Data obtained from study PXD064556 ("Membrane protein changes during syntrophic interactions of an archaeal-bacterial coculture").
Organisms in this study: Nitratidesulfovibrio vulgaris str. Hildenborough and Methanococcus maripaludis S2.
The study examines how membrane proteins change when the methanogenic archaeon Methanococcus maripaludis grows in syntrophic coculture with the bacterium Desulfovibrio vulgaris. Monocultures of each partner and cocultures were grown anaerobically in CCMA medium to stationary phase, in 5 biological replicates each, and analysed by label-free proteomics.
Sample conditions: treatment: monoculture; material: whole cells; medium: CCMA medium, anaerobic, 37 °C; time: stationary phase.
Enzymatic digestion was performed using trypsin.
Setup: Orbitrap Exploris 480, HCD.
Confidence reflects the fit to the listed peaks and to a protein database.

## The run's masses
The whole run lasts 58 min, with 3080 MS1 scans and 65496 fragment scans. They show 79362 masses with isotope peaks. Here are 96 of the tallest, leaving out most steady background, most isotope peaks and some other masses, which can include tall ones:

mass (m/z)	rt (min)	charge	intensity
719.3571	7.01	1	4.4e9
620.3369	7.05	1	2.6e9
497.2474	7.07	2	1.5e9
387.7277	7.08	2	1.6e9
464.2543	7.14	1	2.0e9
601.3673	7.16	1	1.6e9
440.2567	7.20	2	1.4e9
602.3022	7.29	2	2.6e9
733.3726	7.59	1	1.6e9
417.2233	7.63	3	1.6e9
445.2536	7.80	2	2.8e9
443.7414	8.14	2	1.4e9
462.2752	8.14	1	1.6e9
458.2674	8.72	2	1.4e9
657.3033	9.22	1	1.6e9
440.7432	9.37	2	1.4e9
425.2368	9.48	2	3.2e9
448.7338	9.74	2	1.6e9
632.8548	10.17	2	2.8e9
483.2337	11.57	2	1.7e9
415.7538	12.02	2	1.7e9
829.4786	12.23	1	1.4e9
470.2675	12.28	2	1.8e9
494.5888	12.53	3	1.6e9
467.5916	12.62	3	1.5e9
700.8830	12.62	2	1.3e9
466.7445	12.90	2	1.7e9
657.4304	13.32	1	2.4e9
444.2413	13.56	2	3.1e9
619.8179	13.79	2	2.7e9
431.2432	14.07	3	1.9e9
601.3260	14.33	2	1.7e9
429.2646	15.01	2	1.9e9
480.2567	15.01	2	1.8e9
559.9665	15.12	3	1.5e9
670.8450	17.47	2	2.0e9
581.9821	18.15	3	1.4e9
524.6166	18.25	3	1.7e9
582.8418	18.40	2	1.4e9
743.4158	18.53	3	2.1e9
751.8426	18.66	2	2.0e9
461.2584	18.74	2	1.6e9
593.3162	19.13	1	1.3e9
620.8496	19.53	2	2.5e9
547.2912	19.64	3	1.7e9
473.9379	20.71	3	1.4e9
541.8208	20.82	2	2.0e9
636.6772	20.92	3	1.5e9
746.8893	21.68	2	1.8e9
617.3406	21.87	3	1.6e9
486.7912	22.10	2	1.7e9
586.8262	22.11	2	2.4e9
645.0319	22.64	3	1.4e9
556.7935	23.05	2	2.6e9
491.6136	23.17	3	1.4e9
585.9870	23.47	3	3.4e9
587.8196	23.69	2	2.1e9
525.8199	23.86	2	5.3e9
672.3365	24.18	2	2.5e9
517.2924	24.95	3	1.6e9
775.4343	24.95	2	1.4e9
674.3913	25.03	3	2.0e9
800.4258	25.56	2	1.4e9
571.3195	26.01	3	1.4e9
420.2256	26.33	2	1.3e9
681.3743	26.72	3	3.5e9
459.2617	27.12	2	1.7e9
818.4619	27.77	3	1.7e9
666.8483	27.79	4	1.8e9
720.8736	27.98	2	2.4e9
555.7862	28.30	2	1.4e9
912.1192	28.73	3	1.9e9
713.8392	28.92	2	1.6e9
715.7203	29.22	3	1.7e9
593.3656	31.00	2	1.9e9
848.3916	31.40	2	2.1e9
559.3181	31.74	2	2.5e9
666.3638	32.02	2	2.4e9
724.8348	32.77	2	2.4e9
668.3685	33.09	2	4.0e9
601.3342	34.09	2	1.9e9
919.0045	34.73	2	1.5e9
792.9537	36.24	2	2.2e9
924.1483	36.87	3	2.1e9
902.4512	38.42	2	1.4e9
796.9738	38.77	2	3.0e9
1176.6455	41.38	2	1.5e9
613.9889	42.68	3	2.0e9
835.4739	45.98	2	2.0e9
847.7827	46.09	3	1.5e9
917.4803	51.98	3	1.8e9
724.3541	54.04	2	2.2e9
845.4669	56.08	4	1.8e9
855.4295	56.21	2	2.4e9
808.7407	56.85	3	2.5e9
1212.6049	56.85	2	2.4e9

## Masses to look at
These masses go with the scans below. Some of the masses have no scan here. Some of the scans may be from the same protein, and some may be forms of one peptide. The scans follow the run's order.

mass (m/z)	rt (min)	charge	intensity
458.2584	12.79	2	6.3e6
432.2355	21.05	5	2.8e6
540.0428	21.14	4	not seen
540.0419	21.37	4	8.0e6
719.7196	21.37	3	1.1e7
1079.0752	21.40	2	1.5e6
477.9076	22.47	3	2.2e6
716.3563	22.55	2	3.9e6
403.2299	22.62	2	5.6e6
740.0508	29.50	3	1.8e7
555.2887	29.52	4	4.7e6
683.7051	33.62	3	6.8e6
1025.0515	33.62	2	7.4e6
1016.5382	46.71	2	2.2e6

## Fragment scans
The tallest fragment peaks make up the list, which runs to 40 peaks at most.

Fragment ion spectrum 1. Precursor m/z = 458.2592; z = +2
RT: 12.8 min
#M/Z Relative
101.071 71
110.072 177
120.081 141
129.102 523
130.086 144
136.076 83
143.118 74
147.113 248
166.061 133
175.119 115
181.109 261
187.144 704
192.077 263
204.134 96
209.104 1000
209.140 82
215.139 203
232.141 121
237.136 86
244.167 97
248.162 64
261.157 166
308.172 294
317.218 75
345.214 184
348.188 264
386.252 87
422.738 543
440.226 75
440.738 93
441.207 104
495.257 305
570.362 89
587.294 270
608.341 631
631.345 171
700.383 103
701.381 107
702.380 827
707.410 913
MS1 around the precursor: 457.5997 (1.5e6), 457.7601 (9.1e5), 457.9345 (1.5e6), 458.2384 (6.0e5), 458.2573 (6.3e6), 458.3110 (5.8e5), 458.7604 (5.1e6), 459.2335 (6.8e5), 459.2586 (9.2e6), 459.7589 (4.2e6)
Peptide call: AHVLFSGGK [0.99]
From: Uncharacterized protein (MMP0158, Q6M0W0)
Peak identities: 147.113 y1; 204.134 y2; 261.157 y3; 348.188 y4; 495.257 y5; 608.341 y6; 707.410 y7; 422.738 y8++; 209.104 b2; 308.172 b3; 129.102 y1-H2O; 130.086 y1-NH3; 181.109 a2; 209.140 internal HV-CO; 237.136 internal HV; 110.072 immonium H; 120.081 immonium F
Probably co-isolated: AFRPDITPKPTK [z=3] - 248.162 y2; 345.214 y3; 570.362 y5; 587.294 b5; 700.383 b6

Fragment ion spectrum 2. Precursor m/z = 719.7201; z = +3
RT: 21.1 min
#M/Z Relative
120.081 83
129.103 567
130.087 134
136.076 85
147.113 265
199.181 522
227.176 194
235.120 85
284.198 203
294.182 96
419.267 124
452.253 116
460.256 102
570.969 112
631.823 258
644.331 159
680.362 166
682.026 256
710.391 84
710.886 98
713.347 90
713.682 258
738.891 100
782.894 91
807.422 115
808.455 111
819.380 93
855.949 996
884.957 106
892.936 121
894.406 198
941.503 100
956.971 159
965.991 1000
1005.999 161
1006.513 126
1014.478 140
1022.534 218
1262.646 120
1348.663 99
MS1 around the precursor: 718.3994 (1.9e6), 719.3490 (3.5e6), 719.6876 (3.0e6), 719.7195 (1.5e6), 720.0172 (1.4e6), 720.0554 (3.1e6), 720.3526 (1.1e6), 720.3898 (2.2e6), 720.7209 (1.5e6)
Peptide call: IIGYPHKVESMDRELIEK [0.99]
From: Uncharacterized protein (MMP0158, Q6M0W0)
Peak identities: 147.113 y1; 738.891 y12++; 807.422 y13++; 855.949 y14++; 965.991 y16++; 644.331 y16+++; 1022.534 y17++; 682.026 y17+++; 227.176 b2; 284.198 b3; 884.957 b15++; 941.503 b16++; 129.103 y1-H2O; 130.087 y1-NH3; 199.181 a2; 235.120 internal PH; 136.076 immonium Y
Probably co-isolated: KDFKDMEPNDQKLDSAFK [z=3] - 294.182 y2; 452.253 y4; 680.362 y6; 808.455 y7; 894.406 b7; 1262.646 y11

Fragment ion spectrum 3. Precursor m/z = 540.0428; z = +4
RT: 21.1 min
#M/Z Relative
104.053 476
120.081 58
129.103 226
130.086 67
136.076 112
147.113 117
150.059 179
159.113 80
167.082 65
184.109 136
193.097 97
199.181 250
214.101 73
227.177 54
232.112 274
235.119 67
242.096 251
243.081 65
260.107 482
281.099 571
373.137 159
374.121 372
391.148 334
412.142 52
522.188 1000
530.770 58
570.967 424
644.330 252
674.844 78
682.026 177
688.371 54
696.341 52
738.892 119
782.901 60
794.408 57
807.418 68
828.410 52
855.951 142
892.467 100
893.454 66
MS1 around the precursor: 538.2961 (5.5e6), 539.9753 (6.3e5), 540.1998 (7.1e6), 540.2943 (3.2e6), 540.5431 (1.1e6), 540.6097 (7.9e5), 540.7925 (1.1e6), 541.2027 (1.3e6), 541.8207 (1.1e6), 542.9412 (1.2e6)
The same neutral mass as scan 2, in a different charge state and at about the same time. The peaks in common include that scan's b2, y1, y12++, y13++, y14++, y16+++ and y17+++.
Peptide call: IIGYPHKVESMDRELIEK [0.90]
From: Uncharacterized protein (MMP0158, Q6M0W0)
Peak identities: 147.113 y1; 674.844 y11++; 738.892 y12++; 807.418 y13++; 855.951 y14++; 570.967 y14+++; 644.330 y16+++; 682.026 y17+++; 227.177 b2; 828.410 b14++; 129.103 y1-H2O; 130.086 y1-NH3; 199.181 a2; 104.053 immonium M; 136.076 immonium Y

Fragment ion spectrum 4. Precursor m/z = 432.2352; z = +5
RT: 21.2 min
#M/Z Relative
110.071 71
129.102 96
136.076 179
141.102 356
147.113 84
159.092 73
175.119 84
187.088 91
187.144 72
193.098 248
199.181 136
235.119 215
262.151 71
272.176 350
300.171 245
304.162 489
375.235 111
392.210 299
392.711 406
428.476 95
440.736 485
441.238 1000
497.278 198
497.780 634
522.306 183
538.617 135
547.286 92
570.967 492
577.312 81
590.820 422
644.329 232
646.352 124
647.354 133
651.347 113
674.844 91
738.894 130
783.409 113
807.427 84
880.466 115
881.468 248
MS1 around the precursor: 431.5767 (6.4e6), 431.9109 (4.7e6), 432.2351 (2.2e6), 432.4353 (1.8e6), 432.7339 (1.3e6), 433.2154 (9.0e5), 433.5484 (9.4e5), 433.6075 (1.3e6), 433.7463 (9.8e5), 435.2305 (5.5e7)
Same neutral mass as scan 2, at another charge and at about the same time. The peaks in common include scan 2's y1, y12++, y13++ and y16+++.
Peptide call: IIGYPHKVESMDRELIEK [0.90]
From: Uncharacterized protein (MMP0158, Q6M0W0)
Peak identities: 147.113 y1; 674.844 y11++; 738.894 y12++; 807.427 y13++; 538.617 y13+++; 570.967 y14+++; 644.329 y16+++; 129.102 y1-H2O; 199.181 a2; 110.071 immonium H; 136.076 immonium Y
Probably co-isolated: LWLPHVKDER [z=3] - 175.119 y1; 300.171 b2; 304.162 y2; 547.286 y4; 646.352 y5; 783.409 y6; 880.466 y7

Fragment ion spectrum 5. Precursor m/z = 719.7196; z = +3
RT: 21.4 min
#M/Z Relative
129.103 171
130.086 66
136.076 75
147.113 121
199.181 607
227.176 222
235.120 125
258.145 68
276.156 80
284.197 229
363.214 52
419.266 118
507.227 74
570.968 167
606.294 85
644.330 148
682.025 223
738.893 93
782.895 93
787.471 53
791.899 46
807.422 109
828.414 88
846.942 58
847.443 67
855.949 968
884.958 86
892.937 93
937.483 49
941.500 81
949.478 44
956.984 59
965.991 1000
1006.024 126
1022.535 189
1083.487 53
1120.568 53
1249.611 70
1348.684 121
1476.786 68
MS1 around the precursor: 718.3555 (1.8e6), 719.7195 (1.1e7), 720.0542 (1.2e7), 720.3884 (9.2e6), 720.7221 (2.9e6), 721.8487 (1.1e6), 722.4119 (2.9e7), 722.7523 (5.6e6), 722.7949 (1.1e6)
Same precursor as scan 2 and at about the same time. Shared peaks include that scan's y1, y12++, y13++, y14++, y16++, y16+++, y17++ and y17+++.
Peptide call: IIGYPHKVESMDRELIEK [0.99]
From: Uncharacterized protein (MMP0158, Q6M0W0)
Peak identities: 147.113 y1; 276.156 y2; 787.471 y6; 1120.568 y9; 1249.611 y10; 1348.684 y11; 1476.786 y12; 738.893 y12++; 807.422 y13++; 855.949 y14++; 937.483 y15++; 965.991 y16++; 644.330 y16+++; 1022.535 y17++; 682.025 y17+++; 227.176 b2; 284.197 b3; 828.414 b14++; 884.958 b15++; 941.500 b16++; 1006.024 b17++; 129.103 y1-H2O; 130.086 y1-NH3; 258.145 y2-H2O; 846.942 y14-H2O++; 847.443 y14-NH3++; 956.984 y16-H2O++; 199.181 a2; 235.120 internal PH; 363.214 internal PHK; 136.076 immonium Y

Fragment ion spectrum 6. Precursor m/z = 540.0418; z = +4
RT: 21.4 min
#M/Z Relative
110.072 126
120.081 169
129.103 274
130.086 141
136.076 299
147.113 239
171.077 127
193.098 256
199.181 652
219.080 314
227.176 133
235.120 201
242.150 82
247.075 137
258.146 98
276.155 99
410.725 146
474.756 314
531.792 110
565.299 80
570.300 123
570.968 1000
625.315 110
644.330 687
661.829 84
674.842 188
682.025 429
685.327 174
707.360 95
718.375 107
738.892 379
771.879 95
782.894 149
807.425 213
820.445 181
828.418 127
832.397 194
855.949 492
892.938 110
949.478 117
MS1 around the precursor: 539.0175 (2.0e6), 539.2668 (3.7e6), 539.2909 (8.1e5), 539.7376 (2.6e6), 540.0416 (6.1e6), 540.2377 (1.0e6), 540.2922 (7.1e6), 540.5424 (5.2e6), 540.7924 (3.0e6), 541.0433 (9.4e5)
The same neutral mass as scan 2, at another charge and at about the same time. Shared peaks include scan 2's b2, y1, y12++, y13++, y14++, y16+++ and y17+++.
Peptide call: IIGYPHKVESMDRELIEK [0.99]
From: Uncharacterized protein (MMP0158, Q6M0W0)
Peak identities: 147.113 y1; 276.155 y2; 625.315 y10++; 674.842 y11++; 738.892 y12++; 807.425 y13++; 855.949 y14++; 570.968 y14+++; 644.330 y16+++; 682.025 y17+++; 227.176 b2; 828.418 b14++; 129.103 y1-H2O; 130.086 y1-NH3; 258.146 y2-H2O; 199.181 a2; 219.080 internal SM; 235.120 internal PH; 247.075 internal MD; 110.072 immonium H; 136.076 immonium Y

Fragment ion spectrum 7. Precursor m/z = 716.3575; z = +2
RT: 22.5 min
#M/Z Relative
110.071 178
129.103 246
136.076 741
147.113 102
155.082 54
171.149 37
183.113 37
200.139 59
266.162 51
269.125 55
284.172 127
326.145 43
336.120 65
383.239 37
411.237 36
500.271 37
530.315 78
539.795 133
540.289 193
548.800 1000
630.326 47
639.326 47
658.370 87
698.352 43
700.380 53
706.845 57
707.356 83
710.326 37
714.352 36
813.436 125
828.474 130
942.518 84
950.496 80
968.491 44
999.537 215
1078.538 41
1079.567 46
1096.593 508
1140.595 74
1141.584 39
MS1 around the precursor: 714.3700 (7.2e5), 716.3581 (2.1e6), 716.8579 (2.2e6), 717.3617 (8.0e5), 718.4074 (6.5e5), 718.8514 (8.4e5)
Peptide call: DGYPGNGIQFVHK [0.99]
From: Uncharacterized protein (MMP0158, Q6M0W0)
Peak identities: 147.113 y1; 284.172 y2; 383.239 y3; 530.315 y4; 658.370 y5; 828.474 y7; 942.518 y8; 999.537 y9; 500.271 y9++; 1096.593 y10; 548.800 y10++; 630.326 y11++; 336.120 b3; 129.103 y1-H2O; 266.162 y2-H2O; 1079.567 y10-NH3; 540.289 y10-NH3++; 707.356 precursor-H2O++; 155.082 internal PG; 269.125 internal PGN; 326.145 internal PGNG; 110.071 immonium H; 136.076 immonium Y

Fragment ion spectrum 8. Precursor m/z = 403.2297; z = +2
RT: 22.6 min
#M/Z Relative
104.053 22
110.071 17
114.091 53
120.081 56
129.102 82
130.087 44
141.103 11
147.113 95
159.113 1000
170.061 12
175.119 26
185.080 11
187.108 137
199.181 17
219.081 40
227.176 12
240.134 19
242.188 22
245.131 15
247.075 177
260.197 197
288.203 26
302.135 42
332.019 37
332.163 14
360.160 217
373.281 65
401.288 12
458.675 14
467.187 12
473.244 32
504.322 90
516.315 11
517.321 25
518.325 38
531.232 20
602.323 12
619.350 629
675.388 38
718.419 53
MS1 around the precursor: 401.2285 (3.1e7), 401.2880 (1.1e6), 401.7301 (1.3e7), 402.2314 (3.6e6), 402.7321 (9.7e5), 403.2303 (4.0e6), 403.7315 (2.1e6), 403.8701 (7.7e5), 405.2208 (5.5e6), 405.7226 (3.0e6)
Peptide call: SVDMILK [0.99]
From: Uncharacterized protein (MMP0158, Q6M0W0)
Peak identities: 147.113 y1; 260.197 y2; 373.281 y3; 504.322 y4; 619.350 y5; 718.419 y6; 187.108 b2; 302.135 b3; 129.102 y1-H2O; 130.087 y1-NH3; 242.188 y2-H2O; 602.323 y5-NH3; 159.113 a2; 199.181 internal IL-CO; 219.081 internal DM-CO; 227.176 internal IL; 245.131 internal MI; 247.075 internal DM; 360.160 internal DMI; 473.244 internal DMIL; 104.053 immonium M

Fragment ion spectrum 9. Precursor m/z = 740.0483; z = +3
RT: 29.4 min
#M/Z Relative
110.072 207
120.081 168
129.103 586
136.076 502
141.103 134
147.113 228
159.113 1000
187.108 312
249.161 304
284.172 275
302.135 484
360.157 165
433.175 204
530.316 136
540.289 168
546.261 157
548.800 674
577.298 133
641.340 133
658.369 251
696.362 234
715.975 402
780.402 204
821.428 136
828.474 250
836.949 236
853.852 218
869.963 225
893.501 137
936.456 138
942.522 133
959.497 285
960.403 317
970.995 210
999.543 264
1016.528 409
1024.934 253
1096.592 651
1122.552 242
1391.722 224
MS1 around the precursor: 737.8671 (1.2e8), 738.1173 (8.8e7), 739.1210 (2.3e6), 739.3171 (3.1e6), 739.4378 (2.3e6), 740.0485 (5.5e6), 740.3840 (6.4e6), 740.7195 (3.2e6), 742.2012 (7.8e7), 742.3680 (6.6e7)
Against scan 7, the neutral mass is about 786.42 Da heavier. Recurring here: that scan's y2, y4, y5, y7, y8, y9, y10 and y10++. Shifted by that mass: scan 7's b3 to 1122.552 (b10 here).
Peptide call: SVDMILKDGYPGNGIQFVHK [0.99]
From: Uncharacterized protein (MMP0158, Q6M0W0)
Peak identities: 147.113 y1; 284.172 y2; 530.316 y4; 658.369 y5; 828.474 y7; 942.522 y8; 999.543 y9; 1096.592 y10; 548.800 y10++; 780.402 y14++; 836.949 y15++; 1016.528 y18++; 187.108 b2; 302.135 b3; 433.175 b4; 546.261 b5; 959.497 b9; 1122.552 b10; 129.103 y1-H2O; 540.289 y10-NH3++; 641.340 b6-H2O; 159.113 a2; 360.157 internal DMI; 110.072 immonium H; 120.081 immonium F; 136.076 immonium Y

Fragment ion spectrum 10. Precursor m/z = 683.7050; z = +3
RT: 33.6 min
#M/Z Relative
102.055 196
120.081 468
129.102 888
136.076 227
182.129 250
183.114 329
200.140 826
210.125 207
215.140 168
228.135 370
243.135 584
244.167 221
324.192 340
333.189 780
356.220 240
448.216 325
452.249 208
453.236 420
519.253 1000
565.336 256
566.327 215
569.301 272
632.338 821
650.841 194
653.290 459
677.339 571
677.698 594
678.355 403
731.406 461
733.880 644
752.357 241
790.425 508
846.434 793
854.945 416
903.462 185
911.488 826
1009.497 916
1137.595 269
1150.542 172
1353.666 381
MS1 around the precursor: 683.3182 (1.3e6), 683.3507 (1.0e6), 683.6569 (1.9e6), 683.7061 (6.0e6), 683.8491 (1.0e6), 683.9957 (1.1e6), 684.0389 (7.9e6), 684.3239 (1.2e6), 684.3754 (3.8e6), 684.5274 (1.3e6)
Peptide call: QVLEIISEKYDVIADGTR [0.99]
From: Uncharacterized protein (MMP0158, Q6M0W0)
Peak identities: 333.189 y3; 448.216 y4; 519.253 y5; 632.338 y6; 731.406 y7; 846.434 y8; 1009.497 y9; 1137.595 y10; 569.301 y10++; 1353.666 y12; 677.339 y12++; 733.880 y13++; 790.425 y14++; 854.945 y15++; 911.488 y16++; 228.135 b2; 210.125 b2-H2O; 324.192 b3-NH3; 452.249 b4-H2O; 453.236 b4-NH3; 565.336 b5-H2O; 650.841 b11-H2O++; 200.140 a2; 677.698 precursor-H2O+++; 215.140 internal LE-CO; 243.135 internal LE; 356.220 internal LEI; 102.055 immonium E; 136.076 immonium Y

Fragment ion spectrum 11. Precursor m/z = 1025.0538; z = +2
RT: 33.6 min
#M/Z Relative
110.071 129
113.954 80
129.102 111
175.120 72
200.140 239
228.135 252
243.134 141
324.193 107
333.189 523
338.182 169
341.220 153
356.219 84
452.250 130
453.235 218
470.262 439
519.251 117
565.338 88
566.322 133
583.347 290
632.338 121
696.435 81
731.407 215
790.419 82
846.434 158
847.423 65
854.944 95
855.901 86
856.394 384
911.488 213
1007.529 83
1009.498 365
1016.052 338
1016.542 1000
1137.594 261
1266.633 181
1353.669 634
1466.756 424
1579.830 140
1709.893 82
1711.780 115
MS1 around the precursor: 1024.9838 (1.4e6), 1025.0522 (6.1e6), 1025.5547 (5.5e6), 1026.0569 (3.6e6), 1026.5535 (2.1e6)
Same neutral mass as scan 10, in a different charge state and at about the same time. The peaks in common include that scan's y7, y8, y9, y10, y12, y14++, y15++ and y16++.
Peptide call: QVLEIISEKYDVIADGTR [0.99]
From: Uncharacterized protein (MMP0158, Q6M0W0)
Peak identities: 175.120 y1; 333.189 y3; 519.251 y5; 632.338 y6; 731.407 y7; 846.434 y8; 1009.498 y9; 1137.594 y10; 1266.633 y11; 1353.669 y12; 1466.756 y13; 1579.830 y14; 790.419 y14++; 854.944 y15++; 911.488 y16++; 228.135 b2; 341.220 b3; 470.262 b4; 583.347 b5; 696.435 b6; 324.193 b3-NH3; 452.250 b4-H2O; 453.235 b4-NH3; 565.338 b5-H2O; 566.322 b5-NH3; 200.140 a2; 1016.052 precursor-H2O++; 1016.542 precursor-NH3++; 243.134 internal LE; 356.219 internal LEI

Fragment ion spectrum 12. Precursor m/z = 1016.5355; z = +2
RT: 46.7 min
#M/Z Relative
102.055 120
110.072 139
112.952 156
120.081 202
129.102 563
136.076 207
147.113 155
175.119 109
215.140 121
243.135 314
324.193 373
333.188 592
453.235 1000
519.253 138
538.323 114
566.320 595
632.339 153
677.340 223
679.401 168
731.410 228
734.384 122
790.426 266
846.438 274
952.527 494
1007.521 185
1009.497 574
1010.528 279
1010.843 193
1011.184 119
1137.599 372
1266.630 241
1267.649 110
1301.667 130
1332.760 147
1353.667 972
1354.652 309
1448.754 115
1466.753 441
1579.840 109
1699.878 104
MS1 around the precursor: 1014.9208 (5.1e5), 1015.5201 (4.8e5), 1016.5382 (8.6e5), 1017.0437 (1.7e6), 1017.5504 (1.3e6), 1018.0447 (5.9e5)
Against scan 11, the neutral mass is about 17.04 Da lighter. Recurring here: scan 11's y8, y9, y10, y11, y12, y13, y14 and y14++. Shifted by that mass: that scan's b4 to 453.235, b5 to 566.320, b6 to 679.401.
Peptide call: (-17.03)-QVLEIISEKYDVIADGTR [0.99]
From: Uncharacterized protein (MMP0158, Q6M0W0)
Peak identities: 175.119 y1; 333.188 y3; 519.253 y5; 632.339 y6; 731.410 y7; 846.438 y8; 1009.497 y9; 1137.599 y10; 1266.630 y11; 1353.667 y12; 677.340 y12++; 1466.753 y13; 1579.840 y14; 790.426 y14++; 324.193 b3; 453.235 b4; 566.320 b5; 679.401 b6; 1301.667 b11; 1699.878 b15; 1448.754 y13-H2O; 538.323 a5; 1007.521 precursor-H2O++; 215.140 internal LE-CO; 243.135 internal LE; 102.055 immonium E; 136.076 immonium Y

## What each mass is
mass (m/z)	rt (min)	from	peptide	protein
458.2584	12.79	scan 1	AHVLFSGGK	Uncharacterized protein (Q6M0W0)
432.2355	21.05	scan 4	IIGYPHKVESMDRELIEK	Uncharacterized protein (Q6M0W0)
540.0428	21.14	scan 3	IIGYPHKVESMDRELIEK	Uncharacterized protein (Q6M0W0)
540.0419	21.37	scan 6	IIGYPHKVESMDRELIEK	Uncharacterized protein (Q6M0W0)
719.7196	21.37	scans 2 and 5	IIGYPHKVESMDRELIEK	Uncharacterized protein (Q6M0W0)
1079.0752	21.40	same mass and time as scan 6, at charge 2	IIGYPHKVESMDRELIEK	Uncharacterized protein (Q6M0W0)
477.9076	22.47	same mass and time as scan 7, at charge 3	DGYPGNGIQFVHK	Uncharacterized protein (Q6M0W0)
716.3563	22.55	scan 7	DGYPGNGIQFVHK	Uncharacterized protein (Q6M0W0)
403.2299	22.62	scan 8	SVDMILK	Uncharacterized protein (Q6M0W0)
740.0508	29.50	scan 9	SVDMILKDGYPGNGIQFVHK	Uncharacterized protein (Q6M0W0)
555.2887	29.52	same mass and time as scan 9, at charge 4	SVDMILKDGYPGNGIQFVHK	Uncharacterized protein (Q6M0W0)
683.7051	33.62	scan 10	QVLEIISEKYDVIADGTR	Uncharacterized protein (Q6M0W0)
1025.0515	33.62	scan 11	QVLEIISEKYDVIADGTR	Uncharacterized protein (Q6M0W0)
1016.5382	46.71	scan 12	(-17.03)-QVLEIISEKYDVIADGTR	Uncharacterized protein (Q6M0W0)

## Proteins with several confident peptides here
- Scans 1, 2, 3, 4, 5, 6, 7, 8, 9, 10, 11 and 12: 6 peptides of Uncharacterized protein (MMP0158, Q6M0W0). These scans cover residues 7-15 and 53-108 of its 199 residues.